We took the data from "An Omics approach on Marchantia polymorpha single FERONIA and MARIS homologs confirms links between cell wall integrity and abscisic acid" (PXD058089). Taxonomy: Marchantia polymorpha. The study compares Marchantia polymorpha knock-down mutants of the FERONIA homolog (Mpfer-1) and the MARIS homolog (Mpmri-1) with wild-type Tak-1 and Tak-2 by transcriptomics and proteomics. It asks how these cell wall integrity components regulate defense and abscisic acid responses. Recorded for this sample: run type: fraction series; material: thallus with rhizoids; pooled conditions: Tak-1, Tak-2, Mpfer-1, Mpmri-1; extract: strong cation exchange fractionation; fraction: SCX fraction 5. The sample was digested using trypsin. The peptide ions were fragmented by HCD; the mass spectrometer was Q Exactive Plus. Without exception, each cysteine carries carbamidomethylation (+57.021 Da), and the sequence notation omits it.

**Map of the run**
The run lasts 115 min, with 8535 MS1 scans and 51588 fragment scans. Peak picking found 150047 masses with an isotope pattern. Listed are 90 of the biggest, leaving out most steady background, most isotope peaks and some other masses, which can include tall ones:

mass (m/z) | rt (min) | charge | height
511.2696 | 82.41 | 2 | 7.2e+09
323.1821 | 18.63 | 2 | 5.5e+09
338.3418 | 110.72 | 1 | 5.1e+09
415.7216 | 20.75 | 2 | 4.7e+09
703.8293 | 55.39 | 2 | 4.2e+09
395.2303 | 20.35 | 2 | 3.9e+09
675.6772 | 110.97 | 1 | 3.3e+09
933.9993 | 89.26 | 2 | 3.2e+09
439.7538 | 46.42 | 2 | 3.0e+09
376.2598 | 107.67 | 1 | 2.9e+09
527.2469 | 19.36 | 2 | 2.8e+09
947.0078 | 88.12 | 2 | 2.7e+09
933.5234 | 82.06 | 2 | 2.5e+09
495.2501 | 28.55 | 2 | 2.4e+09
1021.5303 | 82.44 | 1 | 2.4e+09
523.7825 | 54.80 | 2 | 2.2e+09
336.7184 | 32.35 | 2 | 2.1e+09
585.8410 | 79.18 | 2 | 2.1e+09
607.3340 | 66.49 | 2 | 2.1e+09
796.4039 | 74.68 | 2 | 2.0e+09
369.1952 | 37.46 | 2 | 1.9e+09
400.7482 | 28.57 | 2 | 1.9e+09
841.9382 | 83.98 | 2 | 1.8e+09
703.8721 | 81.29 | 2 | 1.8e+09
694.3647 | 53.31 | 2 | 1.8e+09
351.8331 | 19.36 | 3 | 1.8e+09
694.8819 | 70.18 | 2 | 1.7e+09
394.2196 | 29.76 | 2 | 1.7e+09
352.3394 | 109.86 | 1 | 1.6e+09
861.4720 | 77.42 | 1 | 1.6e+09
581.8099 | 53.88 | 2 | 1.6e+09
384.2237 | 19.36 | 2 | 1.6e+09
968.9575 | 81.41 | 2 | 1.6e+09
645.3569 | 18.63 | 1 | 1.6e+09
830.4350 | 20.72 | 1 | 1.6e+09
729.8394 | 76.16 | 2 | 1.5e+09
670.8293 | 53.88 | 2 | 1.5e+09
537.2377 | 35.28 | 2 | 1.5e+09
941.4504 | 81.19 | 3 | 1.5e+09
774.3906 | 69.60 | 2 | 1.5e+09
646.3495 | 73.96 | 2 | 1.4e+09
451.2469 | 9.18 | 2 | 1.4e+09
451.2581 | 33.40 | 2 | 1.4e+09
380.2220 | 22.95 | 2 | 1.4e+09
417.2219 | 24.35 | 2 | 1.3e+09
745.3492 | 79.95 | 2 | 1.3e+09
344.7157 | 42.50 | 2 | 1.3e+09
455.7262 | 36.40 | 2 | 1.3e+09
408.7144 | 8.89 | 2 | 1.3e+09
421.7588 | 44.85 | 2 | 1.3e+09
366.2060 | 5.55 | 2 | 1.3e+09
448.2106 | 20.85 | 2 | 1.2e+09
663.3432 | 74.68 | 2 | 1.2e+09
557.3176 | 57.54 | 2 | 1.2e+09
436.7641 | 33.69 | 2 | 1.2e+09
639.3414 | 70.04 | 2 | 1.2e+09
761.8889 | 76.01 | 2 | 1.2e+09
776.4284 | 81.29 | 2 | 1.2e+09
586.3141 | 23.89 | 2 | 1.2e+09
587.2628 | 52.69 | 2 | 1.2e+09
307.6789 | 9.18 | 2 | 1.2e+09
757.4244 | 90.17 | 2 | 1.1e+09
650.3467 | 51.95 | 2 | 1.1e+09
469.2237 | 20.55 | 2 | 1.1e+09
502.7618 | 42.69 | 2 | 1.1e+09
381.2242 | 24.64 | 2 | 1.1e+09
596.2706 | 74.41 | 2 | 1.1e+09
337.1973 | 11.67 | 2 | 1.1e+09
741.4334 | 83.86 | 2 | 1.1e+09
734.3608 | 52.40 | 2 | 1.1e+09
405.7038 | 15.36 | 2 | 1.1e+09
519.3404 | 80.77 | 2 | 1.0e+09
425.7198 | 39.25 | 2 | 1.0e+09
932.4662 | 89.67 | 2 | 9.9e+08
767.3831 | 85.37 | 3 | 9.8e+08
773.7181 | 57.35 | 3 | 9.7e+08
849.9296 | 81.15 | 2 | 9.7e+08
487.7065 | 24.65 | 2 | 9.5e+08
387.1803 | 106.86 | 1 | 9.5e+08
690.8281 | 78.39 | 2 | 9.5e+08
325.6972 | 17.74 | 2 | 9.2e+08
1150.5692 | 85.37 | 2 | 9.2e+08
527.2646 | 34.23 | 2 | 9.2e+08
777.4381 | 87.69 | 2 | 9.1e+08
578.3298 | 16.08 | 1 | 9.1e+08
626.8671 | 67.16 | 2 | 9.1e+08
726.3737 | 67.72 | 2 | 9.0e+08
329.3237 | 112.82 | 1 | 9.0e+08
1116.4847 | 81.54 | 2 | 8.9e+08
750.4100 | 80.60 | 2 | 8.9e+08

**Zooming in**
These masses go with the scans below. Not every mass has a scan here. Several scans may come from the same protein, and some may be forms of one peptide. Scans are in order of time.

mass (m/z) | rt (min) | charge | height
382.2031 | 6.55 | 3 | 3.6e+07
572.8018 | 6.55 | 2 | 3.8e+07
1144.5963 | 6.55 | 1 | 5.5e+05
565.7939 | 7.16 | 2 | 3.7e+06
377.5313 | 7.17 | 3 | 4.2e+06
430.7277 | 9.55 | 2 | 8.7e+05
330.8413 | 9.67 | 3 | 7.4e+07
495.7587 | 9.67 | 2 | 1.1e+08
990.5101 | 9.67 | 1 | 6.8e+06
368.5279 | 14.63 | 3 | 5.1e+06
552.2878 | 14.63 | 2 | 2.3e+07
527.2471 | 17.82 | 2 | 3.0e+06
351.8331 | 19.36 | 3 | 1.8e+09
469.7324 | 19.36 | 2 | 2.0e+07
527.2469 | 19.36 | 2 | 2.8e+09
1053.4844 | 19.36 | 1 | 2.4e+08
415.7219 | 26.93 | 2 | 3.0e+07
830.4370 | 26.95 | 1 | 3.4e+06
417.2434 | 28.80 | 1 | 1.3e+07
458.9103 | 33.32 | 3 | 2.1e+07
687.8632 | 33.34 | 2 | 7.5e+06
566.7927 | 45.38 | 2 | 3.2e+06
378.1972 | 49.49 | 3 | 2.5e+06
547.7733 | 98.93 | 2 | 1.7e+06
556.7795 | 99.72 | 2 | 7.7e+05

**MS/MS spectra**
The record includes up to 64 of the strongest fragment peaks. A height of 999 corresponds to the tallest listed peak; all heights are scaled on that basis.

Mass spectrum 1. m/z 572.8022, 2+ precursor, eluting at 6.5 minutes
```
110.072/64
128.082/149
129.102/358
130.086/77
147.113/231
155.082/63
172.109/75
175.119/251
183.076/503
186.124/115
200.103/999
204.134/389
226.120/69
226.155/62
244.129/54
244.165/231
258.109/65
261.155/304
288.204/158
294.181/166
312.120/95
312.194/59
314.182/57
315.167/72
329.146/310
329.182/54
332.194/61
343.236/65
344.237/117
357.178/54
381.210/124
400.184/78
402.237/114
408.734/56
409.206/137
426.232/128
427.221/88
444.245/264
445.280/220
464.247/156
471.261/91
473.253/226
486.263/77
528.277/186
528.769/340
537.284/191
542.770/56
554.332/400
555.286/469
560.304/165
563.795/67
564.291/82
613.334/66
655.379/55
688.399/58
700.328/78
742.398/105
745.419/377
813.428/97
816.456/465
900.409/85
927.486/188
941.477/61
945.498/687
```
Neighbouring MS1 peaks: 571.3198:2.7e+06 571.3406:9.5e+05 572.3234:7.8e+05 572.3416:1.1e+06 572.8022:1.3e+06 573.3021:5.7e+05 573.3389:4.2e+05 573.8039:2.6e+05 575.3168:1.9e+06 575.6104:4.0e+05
Candidates:
1) AQEAGKDLQGK, confident
Protein: a variant or close relative of Uncharacterized protein (AXG93_638s1200, A0A176W6P5)
Interpreted peaks:
y1	147.113
y2	204.134
y3	332.194
y4	445.280
y5	560.304
y6	688.399
y7	745.419
y8	816.456
y8++	408.734
y9	945.498
y9++	473.253
y10++	537.284
b2	200.103
b3	329.146
b4	400.184
b7	700.328
b9	941.477
y1-H2O	129.102
y1-NH3	130.086
y2-H2O	186.124
y3-H2O	314.182
y3-NH3	315.167
y9-H2O	927.486
y9-H2O++	464.247
y10-H2O++	528.277
y10-NH3++	528.769
b2-NH3	183.076
b3-NH3	312.120
a2	172.109
precursor-H2O++	563.795
precursor-NH3++	564.291
internal KD	244.129
internal QE	258.109
internal DLQ	357.178

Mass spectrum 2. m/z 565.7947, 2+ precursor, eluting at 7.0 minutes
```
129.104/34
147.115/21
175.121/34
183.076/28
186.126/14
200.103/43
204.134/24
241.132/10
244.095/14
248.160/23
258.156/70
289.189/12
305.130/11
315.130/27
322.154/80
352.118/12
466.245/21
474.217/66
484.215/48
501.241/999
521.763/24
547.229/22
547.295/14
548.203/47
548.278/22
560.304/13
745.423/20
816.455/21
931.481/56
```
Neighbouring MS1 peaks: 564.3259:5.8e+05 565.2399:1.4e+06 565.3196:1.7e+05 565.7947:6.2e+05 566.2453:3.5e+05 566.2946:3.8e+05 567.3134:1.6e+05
Candidates:
1) AQDAGKDLQGK, confident
Protein: Uncharacterized protein (AXG93_638s1200, A0A176W6P5)
Interpreted peaks:
y1	147.115
y2	204.134
y5	560.304
y7	745.423
y8	816.455
y9	931.481
y9++	466.245
b2	200.103
b3	315.130
y10-NH3++	521.763
b2-NH3	183.076

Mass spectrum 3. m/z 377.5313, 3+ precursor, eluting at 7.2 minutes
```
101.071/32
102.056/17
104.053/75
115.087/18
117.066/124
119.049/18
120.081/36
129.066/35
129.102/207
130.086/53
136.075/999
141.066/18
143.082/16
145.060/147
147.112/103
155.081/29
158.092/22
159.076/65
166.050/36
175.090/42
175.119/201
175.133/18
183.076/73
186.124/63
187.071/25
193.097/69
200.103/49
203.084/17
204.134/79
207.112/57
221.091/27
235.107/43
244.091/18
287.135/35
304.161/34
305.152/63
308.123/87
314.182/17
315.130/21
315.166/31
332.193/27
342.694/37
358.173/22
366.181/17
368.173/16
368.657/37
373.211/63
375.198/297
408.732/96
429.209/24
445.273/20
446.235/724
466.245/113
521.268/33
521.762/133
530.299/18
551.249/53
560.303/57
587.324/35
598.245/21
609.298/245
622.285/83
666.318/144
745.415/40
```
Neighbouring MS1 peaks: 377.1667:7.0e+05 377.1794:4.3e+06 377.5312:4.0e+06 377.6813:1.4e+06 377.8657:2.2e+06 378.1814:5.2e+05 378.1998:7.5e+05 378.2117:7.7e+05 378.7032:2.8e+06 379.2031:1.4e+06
Same neutral mass as scan 2, at another charge and at about the same time. The peaks in common include that scan's b2, b3, y1, y2, y5, y7 and y9++.
Candidates:
1) AQDAGKDLQGK, confident
Protein: Uncharacterized protein (AXG93_638s1200, A0A176W6P5)
Interpreted peaks:
y1	147.112
y2	204.134
y3	332.193
y4	445.273
y5	560.303
y7	745.415
y7++	373.211
y8++	408.732
y9++	466.245
b2	200.103
b3	315.130
y1-H2O	129.102
y1-NH3	130.086
y2-H2O	186.124
y3-H2O	314.182
y3-NH3	315.166
y10-H2O++	521.268
y10-NH3++	521.762
b2-NH3	183.076
a3	287.135
Q immonium	101.071
Probable co-eluting peptide: SGYAAER/2 at m/z 377.18, with b2 145.060, y1 175.119, y2 304.161, b3 308.123, y3 375.198, y4 446.235, y5 609.298, y6 666.318

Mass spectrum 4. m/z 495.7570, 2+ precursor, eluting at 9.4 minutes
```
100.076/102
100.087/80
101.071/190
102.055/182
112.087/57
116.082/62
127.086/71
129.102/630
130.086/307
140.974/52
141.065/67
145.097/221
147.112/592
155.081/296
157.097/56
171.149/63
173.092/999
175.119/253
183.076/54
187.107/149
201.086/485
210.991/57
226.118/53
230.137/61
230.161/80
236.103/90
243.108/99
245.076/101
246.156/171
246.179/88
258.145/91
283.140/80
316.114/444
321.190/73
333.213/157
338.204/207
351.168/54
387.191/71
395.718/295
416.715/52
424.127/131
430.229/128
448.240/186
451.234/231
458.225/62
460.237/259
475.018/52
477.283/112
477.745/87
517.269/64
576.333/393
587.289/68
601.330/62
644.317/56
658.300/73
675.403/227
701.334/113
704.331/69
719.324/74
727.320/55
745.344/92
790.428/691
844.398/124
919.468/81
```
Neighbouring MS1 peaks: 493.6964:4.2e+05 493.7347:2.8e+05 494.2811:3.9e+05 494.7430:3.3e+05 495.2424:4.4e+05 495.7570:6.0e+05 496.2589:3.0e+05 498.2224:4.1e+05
Candidates:
1) AEDVKDSVK, confident
Protein: Uncharacterized protein (AXG93_638s1200, A0A176W6P5)
Interpreted peaks:
y1	147.112
y2	246.179
y3	333.213
y4	448.240
y5	576.333
y6	675.403
y6++	338.204
y7	790.428
y7++	395.718
y8	919.468
y8++	460.237
b2	201.086
b3	316.114
b6	658.300
b7	745.344
b8	844.398
y1-H2O	129.102
y1-NH3	130.086
y4-H2O	430.229
y8-H2O++	451.234
b2-H2O	183.076
b7-H2O	727.320
a2	173.092
internal SV	187.107
internal ED	245.076
internal DVKD	458.225
E immonium	102.055

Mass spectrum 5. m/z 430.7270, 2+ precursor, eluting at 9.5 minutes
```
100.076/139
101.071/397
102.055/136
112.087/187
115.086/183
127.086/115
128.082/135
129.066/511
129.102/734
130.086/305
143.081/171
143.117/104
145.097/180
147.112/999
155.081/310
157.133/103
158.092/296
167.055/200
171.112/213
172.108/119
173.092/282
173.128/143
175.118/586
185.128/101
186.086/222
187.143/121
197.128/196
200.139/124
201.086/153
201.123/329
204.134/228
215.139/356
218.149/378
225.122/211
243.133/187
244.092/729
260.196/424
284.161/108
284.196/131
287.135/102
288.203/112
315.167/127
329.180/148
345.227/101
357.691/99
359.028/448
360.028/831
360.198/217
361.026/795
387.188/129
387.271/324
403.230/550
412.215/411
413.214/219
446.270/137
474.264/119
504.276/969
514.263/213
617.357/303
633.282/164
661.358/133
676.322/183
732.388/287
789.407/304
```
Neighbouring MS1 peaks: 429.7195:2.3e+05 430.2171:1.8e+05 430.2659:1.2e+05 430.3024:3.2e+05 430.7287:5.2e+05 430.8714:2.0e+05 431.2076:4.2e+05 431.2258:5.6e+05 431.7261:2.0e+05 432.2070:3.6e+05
Candidates:
1) AGDLTGQAK, confident
Protein: Uncharacterized protein (AXG93_638s1200, A0A176W6P5)
Interpreted peaks:
y1	147.112
y2	218.149
y4	403.230
y5	504.276
y6	617.357
y7	732.388
y8	789.407
b2	129.066
b3	244.092
y1-H2O	129.102
y1-NH3	130.086
y2-H2O	200.139
y2-NH3	201.123
y3-NH3	329.180
y7-H2O++	357.691
a2	101.071
internal TGQ	287.135
internal GDLT	387.188

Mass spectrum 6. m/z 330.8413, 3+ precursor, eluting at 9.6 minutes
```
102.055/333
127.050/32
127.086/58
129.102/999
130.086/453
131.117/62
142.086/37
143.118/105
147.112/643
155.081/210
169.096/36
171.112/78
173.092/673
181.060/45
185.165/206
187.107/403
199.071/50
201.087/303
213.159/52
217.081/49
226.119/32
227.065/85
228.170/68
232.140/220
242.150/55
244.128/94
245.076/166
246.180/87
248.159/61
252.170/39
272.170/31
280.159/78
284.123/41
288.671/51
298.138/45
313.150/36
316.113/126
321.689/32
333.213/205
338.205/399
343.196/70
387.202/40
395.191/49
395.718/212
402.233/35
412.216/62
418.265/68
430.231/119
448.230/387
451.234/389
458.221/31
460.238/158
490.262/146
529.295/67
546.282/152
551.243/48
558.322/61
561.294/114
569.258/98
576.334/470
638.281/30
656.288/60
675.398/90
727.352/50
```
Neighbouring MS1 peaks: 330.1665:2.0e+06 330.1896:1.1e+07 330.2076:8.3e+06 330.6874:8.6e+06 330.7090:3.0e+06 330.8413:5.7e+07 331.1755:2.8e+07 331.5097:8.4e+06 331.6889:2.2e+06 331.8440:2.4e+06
The same neutral mass as scan 4, in a different charge state and at about the same time. Recurring here: scan 4's y1, y2, y3, y5, y6, y6++, y7++ and y8++.
Candidates:
1) AEDVKDSVK, confident
Protein: Uncharacterized protein (AXG93_638s1200, A0A176W6P5)
Interpreted peaks:
y1	147.112
y2	246.180
y3	333.213
y5	576.334
y5++	288.671
y6	675.398
y6++	338.205
y7++	395.718
y8++	460.238
b2	201.087
b3	316.113
y1-H2O	129.102
y1-NH3	130.086
y2-H2O	228.170
y4-H2O	430.231
y5-H2O	558.322
y5-NH3++	280.159
y7-NH3++	387.202
y8-H2O++	451.234
a2	173.092
internal SV-H2O	169.096
internal SV	187.107
internal ED-CO	217.081
internal ED-H2O	227.065
internal KD	244.128
internal ED	245.076
internal DVK	343.196
internal DVKD	458.221
E immonium	102.055

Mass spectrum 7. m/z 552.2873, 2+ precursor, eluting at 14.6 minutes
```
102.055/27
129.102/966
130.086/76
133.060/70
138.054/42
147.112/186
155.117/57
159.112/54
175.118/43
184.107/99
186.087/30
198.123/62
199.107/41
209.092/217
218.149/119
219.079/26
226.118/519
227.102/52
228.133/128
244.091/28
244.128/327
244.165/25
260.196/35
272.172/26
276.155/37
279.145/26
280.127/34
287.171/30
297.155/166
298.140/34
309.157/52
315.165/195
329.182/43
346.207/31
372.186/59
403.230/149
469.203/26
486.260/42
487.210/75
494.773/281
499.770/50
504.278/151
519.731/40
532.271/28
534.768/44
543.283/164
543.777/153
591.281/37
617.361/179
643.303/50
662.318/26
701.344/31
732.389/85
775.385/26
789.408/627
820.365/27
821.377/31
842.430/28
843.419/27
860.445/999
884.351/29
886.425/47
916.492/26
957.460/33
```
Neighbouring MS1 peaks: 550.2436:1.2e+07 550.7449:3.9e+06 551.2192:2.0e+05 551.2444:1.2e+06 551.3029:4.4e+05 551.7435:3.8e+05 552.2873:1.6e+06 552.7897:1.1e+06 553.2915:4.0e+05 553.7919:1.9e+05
Relative to scan 5, this peptide measures about 243.12 Da heavier. Recurring here: scan 5's y1, y2, y4, y5, y6, y7 and y8. Shifted by that mass: that scan's b2 to 372.186 (b4 here), b3 to 487.210 (b5 here).
Candidates:
1) DKAGDLTGQAK, confident
Protein: Uncharacterized protein (AXG93_638s1200, A0A176W6P5)
Interpreted peaks:
y1	147.112
y2	218.149
y3	346.207
y4	403.230
y5	504.278
y6	617.361
y7	732.389
y8	789.408
y9	860.445
y10++	494.773
b2	244.128
b3	315.165
b4	372.186
b5	487.210
b7	701.344
b9	886.425
b10	957.460
y1-H2O	129.102
y1-NH3	130.086
y3-NH3	329.182
y9-H2O	842.430
y9-NH3	843.419
b2-H2O	226.118
b2-NH3	227.102
b3-H2O	297.155
b3-NH3	298.140
b5-H2O	469.203
a3	287.171
precursor-H2O++	543.283
precursor-NH3++	543.777
internal GQ	186.087
internal AGD	244.091

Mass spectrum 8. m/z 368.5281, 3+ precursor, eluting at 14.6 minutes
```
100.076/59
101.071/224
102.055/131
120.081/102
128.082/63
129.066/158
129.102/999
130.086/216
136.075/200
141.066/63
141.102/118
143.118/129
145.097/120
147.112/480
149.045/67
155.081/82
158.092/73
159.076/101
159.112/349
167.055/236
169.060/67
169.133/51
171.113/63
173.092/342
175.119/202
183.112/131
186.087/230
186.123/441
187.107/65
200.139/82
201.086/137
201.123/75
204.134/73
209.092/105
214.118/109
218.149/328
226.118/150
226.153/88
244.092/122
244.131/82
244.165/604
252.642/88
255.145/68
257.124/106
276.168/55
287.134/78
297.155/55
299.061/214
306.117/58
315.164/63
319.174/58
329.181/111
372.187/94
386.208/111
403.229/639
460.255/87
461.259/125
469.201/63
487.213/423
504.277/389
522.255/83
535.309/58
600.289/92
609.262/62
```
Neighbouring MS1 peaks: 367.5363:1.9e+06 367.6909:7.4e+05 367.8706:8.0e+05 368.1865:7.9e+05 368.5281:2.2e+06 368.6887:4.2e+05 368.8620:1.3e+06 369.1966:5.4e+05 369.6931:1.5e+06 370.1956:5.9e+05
Same neutral mass as scan 7, in a different charge state and at about the same time. The peaks in common include scan 7's b2, b3, b4, b5, y1, y2, y4 and y5.
Candidates:
1) DKAGDLTGQAK, confident
Protein: Uncharacterized protein (AXG93_638s1200, A0A176W6P5)
Interpreted peaks:
y1	147.112
y2	218.149
y4	403.229
y5	504.277
y5++	252.642
b2	244.131
b3	315.164
b4	372.187
b5	487.213
y1-H2O	129.102
y1-NH3	130.086
y2-H2O	200.139
y2-NH3	201.123
y3-NH3	329.181
b2-H2O	226.118
b3-H2O	297.155
b5-H2O	469.201
internal AGD	244.092
internal GQA	257.124
internal TGQ	287.134
Q immonium	101.071

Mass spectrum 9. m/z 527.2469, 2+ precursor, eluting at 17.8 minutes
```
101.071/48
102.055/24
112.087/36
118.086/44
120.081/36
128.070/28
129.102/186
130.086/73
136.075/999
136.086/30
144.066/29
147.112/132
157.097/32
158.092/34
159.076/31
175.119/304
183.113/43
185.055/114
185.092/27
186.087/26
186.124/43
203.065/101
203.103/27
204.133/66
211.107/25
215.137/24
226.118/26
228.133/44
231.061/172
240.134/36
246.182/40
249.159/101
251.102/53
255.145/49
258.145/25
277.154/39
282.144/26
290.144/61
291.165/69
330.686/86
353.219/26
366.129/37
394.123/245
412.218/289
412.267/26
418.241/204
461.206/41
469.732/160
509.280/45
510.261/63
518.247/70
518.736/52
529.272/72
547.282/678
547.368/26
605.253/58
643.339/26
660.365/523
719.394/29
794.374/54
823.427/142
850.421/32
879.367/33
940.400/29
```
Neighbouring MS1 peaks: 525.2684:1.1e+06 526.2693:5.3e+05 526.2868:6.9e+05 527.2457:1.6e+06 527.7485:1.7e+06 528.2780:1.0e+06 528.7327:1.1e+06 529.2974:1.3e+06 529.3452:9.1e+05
Candidates:
1) DDYIEKDR, confident
Protein: Ribulose bisphosphate carboxylase large chain (rbcL, P06292)
Interpreted peaks:
y1	175.119
y2	290.144
y3	418.241
y4	547.282
y5	660.365
y5++	330.686
y6	823.427
y6++	412.218
y7++	469.732
b2	231.061
b3	394.123
b7	879.367
y1-NH3	158.092
y4-H2O	529.272
y5-NH3	643.339
a2	203.065
a3	366.129
precursor-NH3++	518.736
internal EK-H2O	240.134
internal YI-CO	249.159
internal EK	258.145
internal YI	277.154
E immonium	102.055
R-NH3 immonium	112.087
Y immonium	136.075

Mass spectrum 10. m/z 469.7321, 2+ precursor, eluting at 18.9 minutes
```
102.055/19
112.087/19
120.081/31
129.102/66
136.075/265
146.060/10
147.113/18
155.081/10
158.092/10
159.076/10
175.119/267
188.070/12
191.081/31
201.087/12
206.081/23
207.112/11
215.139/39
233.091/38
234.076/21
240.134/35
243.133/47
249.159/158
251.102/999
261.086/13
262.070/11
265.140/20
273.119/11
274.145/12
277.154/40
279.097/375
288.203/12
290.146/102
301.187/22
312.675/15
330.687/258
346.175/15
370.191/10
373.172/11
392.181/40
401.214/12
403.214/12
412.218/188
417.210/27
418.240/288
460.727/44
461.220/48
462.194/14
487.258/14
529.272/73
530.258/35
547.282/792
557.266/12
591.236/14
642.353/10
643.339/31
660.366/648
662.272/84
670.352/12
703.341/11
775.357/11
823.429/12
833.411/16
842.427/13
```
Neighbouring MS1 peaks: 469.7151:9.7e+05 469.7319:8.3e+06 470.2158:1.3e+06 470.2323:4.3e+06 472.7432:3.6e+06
Compared with scan 9, the neutral mass is about 115.03 Da lighter. The peaks in common include scan 9's y1, y2, y3, y4, y5, y5++, y6 and y6++. Moved by the same mass: scan 9's b3 to 279.097 (b2 here).
Candidates:
1) DYIEKDR, confident
Protein: Ribulose bisphosphate carboxylase large chain (rbcL, P06292)
Interpreted peaks:
y1	175.119
y2	290.146
y3	418.240
y4	547.282
y4++	274.145
y5	660.366
y5++	330.687
y6	823.429
y6++	412.218
b2	279.097
b3	392.181
y1-NH3	158.092
y2-NH3	273.119
y3-NH3	401.214
y4-H2O	529.272
y4-NH3	530.258
y4-H2O++	265.140
y5-H2O	642.353
y5-NH3	643.339
y6-H2O++	403.214
b2-H2O	261.086
a2	251.102
precursor-H2O++	460.727
precursor-NH3++	461.220
internal IE-CO	215.139
internal IE	243.133
internal YI-CO	249.159
internal YI	277.154
internal EKD	373.172
E immonium	102.055
R-NH3 immonium	112.087
Y immonium	136.075

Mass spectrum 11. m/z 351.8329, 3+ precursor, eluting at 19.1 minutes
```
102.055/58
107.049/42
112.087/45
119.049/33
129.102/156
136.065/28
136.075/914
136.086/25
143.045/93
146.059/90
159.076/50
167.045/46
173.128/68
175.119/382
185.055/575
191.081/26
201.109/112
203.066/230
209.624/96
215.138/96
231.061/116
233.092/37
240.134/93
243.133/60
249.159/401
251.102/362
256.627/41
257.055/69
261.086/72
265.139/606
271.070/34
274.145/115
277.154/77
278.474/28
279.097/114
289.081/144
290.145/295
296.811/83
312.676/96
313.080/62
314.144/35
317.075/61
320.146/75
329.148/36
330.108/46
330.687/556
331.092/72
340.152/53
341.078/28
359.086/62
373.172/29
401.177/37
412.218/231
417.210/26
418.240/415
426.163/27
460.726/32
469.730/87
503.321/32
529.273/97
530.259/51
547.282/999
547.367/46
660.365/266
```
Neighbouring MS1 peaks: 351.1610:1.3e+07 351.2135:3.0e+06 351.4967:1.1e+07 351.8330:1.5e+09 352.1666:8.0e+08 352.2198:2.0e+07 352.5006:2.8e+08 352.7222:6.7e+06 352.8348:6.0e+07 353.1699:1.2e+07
Same neutral mass as scan 9, in a different charge state. Recurring here: that scan's y1, y2, y3, y4, y5, y5++, y6++ and y7++.
Candidates:
1) DDYIEKDR, confident
Protein: Ribulose bisphosphate carboxylase large chain (rbcL, P06292)
Interpreted peaks:
y1	175.119
y2	290.145
y3	418.240
y3++	209.624
y4	547.282
y4++	274.145
y5	660.365
y5++	330.687
y6++	412.218
y7++	469.730
b2	231.061
y3-NH3++	201.109
y4-H2O	529.273
y4-NH3	530.259
y4-H2O++	265.139
y7-H2O++	460.726
a2	203.066
internal IE-CO	215.138
internal IE	243.133
internal YI-CO	249.159
internal DY-CO	251.102
internal YI	277.154
internal DY	279.097
internal EKD	373.172
E immonium	102.055
R-NH3 immonium	112.087
Y immonium	136.075

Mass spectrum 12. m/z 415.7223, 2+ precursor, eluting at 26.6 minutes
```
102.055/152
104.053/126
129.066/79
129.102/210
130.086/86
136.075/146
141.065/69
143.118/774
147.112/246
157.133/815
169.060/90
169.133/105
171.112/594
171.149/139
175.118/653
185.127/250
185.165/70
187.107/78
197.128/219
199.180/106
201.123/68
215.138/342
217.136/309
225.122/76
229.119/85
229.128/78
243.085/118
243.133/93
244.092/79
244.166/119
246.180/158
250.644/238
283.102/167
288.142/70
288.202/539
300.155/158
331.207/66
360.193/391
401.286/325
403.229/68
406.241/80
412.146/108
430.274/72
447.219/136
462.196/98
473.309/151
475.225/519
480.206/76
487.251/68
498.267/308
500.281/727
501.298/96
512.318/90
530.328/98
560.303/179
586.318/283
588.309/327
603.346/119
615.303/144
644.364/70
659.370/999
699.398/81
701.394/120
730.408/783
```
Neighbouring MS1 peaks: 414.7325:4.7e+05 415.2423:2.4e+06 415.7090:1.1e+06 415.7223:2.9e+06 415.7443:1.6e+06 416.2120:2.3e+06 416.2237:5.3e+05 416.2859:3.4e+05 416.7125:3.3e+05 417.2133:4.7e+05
Candidates:
1) EGNEIIR, confident
Protein: Ribulose bisphosphate carboxylase large chain (rbcL, P06292)
Interpreted peaks:
y1	175.118
y2	288.202
y3	401.286
y4	530.328
y6	701.394
y4-H2O	512.318
b2-H2O	169.060
b3-H2O	283.102
b4-H2O	412.146
a1	102.055

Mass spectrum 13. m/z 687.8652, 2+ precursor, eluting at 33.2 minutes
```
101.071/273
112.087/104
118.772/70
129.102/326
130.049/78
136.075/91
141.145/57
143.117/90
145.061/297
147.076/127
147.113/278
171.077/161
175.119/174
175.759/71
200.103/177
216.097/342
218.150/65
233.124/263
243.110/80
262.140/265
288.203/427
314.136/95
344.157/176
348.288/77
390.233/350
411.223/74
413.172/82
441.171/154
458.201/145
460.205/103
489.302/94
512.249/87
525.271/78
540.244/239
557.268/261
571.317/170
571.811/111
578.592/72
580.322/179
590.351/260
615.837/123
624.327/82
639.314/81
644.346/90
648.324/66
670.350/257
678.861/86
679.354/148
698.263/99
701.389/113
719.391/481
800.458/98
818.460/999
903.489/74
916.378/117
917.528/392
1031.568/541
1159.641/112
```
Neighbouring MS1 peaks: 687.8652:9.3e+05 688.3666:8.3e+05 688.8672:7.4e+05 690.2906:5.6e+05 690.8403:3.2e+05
Candidates:
1) SGAQNVVETVKDK, confident
Protein: Uncharacterized protein (AXG93_638s1200, A0A176W6P5)
Interpreted peaks:
y1	147.113
y2	262.140
y3	390.233
y4	489.302
y5	590.351
y6	719.391
y7	818.460
y8	917.528
y9	1031.568
y10	1159.641
y10++	580.322
y11++	615.837
y12++	644.346
b2	145.061
b3	216.097
b4	344.157
b5	458.201
b6	557.268
y1-H2O	129.102
y6-H2O	701.389
y7-H2O	800.458
y10-H2O++	571.317
y10-NH3++	571.811
b5-NH3	441.171
b6-NH3	540.244
b7-NH3	639.314
precursor-H2O++	678.861
precursor-NH3++	679.354
internal AQ	200.103
internal QN	243.110
Q immonium	101.071

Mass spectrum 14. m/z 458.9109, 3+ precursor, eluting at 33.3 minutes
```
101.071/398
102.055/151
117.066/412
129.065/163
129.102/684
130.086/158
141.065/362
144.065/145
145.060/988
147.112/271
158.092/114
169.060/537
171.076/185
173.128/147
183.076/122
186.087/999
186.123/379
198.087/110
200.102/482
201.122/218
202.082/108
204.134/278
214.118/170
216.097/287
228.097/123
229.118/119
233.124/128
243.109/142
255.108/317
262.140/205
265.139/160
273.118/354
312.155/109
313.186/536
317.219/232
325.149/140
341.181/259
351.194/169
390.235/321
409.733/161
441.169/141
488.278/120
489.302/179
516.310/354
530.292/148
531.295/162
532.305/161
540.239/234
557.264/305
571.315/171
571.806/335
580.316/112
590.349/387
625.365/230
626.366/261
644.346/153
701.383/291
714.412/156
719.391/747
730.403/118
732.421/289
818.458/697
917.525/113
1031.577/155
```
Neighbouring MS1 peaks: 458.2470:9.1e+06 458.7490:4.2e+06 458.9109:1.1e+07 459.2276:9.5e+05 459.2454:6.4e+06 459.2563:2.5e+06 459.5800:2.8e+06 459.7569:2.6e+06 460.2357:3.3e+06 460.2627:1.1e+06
The same neutral mass as scan 13, at another charge and at about the same time. Recurring here: scan 13's y4, y5, y6, y7, y8, y9, y10++ and y12++.
Candidates:
1) SGAQNVVETVKDK, confident
Protein: Uncharacterized protein (AXG93_638s1200, A0A176W6P5)
Interpreted peaks:
y1	147.112
y2	262.140
y3	390.235
y4	489.302
y5	590.349
y6	719.391
y7	818.458
y7++	409.733
y8	917.525
y9	1031.577
y10++	580.316
y12++	644.346
b2	145.060
b3	216.097
b6	557.264
y1-H2O	129.102
y1-NH3	130.086
y6-H2O	701.383
y6-H2O++	351.194
y10-H2O++	571.315
y10-NH3++	571.806
b3-H2O	198.087
b5-NH3	441.169
b6-NH3	540.239
a2	117.066
internal GA	129.065
internal TV-CO	173.128
internal NV-CO	186.123
internal AQ	200.102
internal TV	201.122
internal NV	214.118
internal VE	229.118
internal QN	243.109
internal NVV	313.186
Q immonium	101.071
E immonium	102.055

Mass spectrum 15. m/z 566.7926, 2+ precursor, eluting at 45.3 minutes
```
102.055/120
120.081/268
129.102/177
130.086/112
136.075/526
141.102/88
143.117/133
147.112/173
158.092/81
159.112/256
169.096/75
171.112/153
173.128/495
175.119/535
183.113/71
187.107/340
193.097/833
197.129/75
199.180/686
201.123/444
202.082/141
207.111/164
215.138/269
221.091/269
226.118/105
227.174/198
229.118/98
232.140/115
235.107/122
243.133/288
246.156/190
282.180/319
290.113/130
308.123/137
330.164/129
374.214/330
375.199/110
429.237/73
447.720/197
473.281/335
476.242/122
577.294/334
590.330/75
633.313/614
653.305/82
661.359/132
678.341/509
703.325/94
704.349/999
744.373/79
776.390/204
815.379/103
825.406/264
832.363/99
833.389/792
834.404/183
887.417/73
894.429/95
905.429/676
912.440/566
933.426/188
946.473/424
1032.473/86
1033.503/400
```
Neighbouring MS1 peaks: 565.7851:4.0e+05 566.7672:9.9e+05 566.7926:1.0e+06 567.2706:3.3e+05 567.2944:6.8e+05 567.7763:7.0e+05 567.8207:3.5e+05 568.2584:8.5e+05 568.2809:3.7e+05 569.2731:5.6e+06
Candidates:
1) VSLEACVQAR, confident
Protein: Ribulose bisphosphate carboxylase large chain (rbcL, P06292)
Interpreted peaks:
y1	175.119
y2	246.156
y3	374.214
y4	473.281
y5	633.313
y6	704.349
y7	833.389
y8	946.473
y9	1033.503
b2	187.107
b4	429.237
b8	887.417
y1-NH3	158.092
y7-H2O	815.379
b2-H2O	169.096
b3-H2O	282.180
a2	159.112
internal SLE	330.164
E immonium	102.055

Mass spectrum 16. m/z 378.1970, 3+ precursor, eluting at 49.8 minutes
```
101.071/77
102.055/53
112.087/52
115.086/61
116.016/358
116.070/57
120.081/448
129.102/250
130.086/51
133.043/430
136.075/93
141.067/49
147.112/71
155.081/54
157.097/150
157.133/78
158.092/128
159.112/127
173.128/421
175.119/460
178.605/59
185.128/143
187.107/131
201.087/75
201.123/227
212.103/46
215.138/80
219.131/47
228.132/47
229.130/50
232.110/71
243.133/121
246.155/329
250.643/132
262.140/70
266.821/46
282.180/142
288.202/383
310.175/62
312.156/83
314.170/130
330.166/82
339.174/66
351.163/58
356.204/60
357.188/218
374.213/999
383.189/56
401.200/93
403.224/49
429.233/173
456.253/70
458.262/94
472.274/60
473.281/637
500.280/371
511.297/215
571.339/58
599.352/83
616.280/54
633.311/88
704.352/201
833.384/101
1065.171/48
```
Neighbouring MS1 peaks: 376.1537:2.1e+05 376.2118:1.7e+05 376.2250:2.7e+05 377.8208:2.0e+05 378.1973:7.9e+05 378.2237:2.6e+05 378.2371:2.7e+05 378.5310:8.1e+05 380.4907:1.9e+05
The same neutral mass as scan 15, in a different charge state, but 5 min later. Shared peaks include that scan's b4, y1, y2, y3, y4, y5, y6 and y7.
Candidates:
1) VSLEACVQAR, confident
Protein: Ribulose bisphosphate carboxylase large chain (rbcL, P06292)
Interpreted peaks:
y1	175.119
y2	246.155
y3	374.213
y4	473.281
y5	633.311
y6	704.352
y7	833.384
b2	187.107
b4	429.233
y1-NH3	158.092
y2-NH3	229.130
y3-H2O	356.204
y3-NH3	357.188
y4-NH3	456.253
y5-NH3	616.280
b3-H2O	282.180
a2	159.112
internal SL-CO	173.128
internal EA	201.087
internal SL	201.123
internal LE-CO	215.138
internal VQ	228.132
internal LE	243.133
internal SLE-H2O	312.156
internal LEA	314.170
internal SLE	330.166
internal SLEA	401.200
Q immonium	101.071
E immonium	102.055
R-NH3 immonium	112.087
C(cam) immonium	133.043

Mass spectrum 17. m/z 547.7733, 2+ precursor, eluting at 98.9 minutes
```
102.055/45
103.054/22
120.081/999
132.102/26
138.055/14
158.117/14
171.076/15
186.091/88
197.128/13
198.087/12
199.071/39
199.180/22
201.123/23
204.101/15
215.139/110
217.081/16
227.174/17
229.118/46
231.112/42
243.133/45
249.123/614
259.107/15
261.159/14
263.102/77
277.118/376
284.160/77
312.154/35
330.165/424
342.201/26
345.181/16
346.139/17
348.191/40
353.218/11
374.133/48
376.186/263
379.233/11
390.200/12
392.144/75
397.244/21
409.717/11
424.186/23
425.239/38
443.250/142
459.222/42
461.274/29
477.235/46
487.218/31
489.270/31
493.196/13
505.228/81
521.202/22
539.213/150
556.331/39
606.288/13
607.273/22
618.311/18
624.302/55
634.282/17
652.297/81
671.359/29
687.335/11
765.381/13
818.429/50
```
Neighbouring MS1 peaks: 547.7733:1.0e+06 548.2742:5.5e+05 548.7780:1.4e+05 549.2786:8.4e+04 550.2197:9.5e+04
Candidates:
1) FEFDIIDT(-h2o)L, fairly confident
Protein: Ribulose bisphosphate carboxylase large chain (rbcL, P06292)
Interpreted peaks:
y1	132.102
y2	215.139
y3	330.165
y4	443.250
y5	556.331
y6	671.359
y7	818.429
b2	277.118
b3	424.186
b4	539.213
b5	652.297
b6	765.381
y2-H2O	197.128
y3-H2O	312.154
y4-H2O	425.239
b2-H2O	259.107
b4-H2O	521.202
b5-H2O	634.282
a2	249.123
a5	624.302
internal DT(-h2o)-CO	171.076
internal DT(-h2o)	199.071
internal II-CO	199.180
internal DI-CO	201.123
internal II	227.174
internal DI	229.118
internal FD	263.102
internal DII	342.201
internal EFD-H2O	374.133
internal FDI	376.186
internal EFD	392.144
internal FDII	489.270
internal EFDI	505.228
E immonium	102.055
F immonium	120.081

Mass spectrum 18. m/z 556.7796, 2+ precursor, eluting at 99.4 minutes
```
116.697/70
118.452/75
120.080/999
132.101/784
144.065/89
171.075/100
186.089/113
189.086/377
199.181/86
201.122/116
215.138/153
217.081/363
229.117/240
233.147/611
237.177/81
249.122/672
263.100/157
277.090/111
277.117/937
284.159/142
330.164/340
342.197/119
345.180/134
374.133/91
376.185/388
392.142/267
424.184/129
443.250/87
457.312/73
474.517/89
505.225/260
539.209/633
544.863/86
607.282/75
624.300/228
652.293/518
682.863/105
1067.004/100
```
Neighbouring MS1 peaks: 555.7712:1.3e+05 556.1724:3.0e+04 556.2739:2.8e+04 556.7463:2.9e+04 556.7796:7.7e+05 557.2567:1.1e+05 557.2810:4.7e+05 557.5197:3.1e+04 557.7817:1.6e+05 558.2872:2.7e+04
Compared with scan 17, this peptide measures about 18.01 Da heavier. The peaks in common include scan 17's b2, b3, b4, b5 and y1. Shifted by that mass: scan 17's y2 to 233.147.
Candidates:
1) FEFDIIDTL, confident
Protein: Ribulose bisphosphate carboxylase large chain (rbcL, P06292)
Interpreted peaks:
y1	132.101
y2	233.147
b2	277.117
b3	424.184
b4	539.209
b5	652.293
y2-H2O	215.138
y3-H2O	330.164
y4-H2O	443.250
a2	249.122
a5	624.300
internal DT-CO	189.086
internal DI-CO	201.122
internal DT	217.081
internal DI	229.117
internal FD	263.100
internal DII	342.197
internal EFD-H2O	374.133
internal FDI	376.185
internal EFD	392.142
internal EFDI	505.225
F immonium	120.080

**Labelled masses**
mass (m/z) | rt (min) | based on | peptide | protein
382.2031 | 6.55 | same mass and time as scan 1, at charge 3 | AQEAGKDLQGK | a variant or close relative of Uncharacterized protein (A0A176W6P5)
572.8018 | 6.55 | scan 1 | AQEAGKDLQGK | a variant or close relative of Uncharacterized protein (A0A176W6P5)
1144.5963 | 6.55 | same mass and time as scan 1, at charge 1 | AQEAGKDLQGK | a variant or close relative of Uncharacterized protein (A0A176W6P5)
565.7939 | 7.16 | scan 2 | AQDAGKDLQGK | Uncharacterized protein (A0A176W6P5)
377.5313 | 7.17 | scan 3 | AQDAGKDLQGK | Uncharacterized protein (A0A176W6P5)
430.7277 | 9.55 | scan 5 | AGDLTGQAK | Uncharacterized protein (A0A176W6P5)
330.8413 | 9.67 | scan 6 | AEDVKDSVK | Uncharacterized protein (A0A176W6P5)
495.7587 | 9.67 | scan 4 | AEDVKDSVK | Uncharacterized protein (A0A176W6P5)
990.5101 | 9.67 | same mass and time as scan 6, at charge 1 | AEDVKDSVK | Uncharacterized protein (A0A176W6P5)
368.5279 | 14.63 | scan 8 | DKAGDLTGQAK | Uncharacterized protein (A0A176W6P5)
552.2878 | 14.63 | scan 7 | DKAGDLTGQAK | Uncharacterized protein (A0A176W6P5)
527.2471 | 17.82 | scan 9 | DDYIEKDR | rbcL
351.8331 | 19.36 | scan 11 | DDYIEKDR | rbcL
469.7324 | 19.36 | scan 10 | DYIEKDR | rbcL
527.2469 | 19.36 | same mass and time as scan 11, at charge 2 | DDYIEKDR | rbcL
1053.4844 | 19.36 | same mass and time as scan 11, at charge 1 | DDYIEKDR | rbcL
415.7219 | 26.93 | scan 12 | EGNEIIR | rbcL
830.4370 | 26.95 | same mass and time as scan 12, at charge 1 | EGNEIIR | rbcL
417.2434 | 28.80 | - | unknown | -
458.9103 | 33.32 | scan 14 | SGAQNVVETVKDK | Uncharacterized protein (A0A176W6P5)
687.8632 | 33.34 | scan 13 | SGAQNVVETVKDK | Uncharacterized protein (A0A176W6P5)
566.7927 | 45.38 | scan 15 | VSLEACVQAR | rbcL
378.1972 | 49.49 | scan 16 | VSLEACVQAR | rbcL
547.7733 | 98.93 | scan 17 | FEFDIIDT(-h2o)L | rbcL
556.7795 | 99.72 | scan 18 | FEFDIIDTL | rbcL

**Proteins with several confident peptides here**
- Scans 1, 2, 3, 4, 5, 6, 7, 8, 13 and 14: 6 peptides of Uncharacterized protein (AXG93_638s1200, A0A176W6P5) or of its close relatives.
- Scans 9, 10, 11, 12, 15, 16, 17 and 18: 5 peptides of Ribulose bisphosphate carboxylase large chain (rbcL, P06292). These scans cover residues 351-358, 422-431, 440-446 and 467-475 of its 475 residues.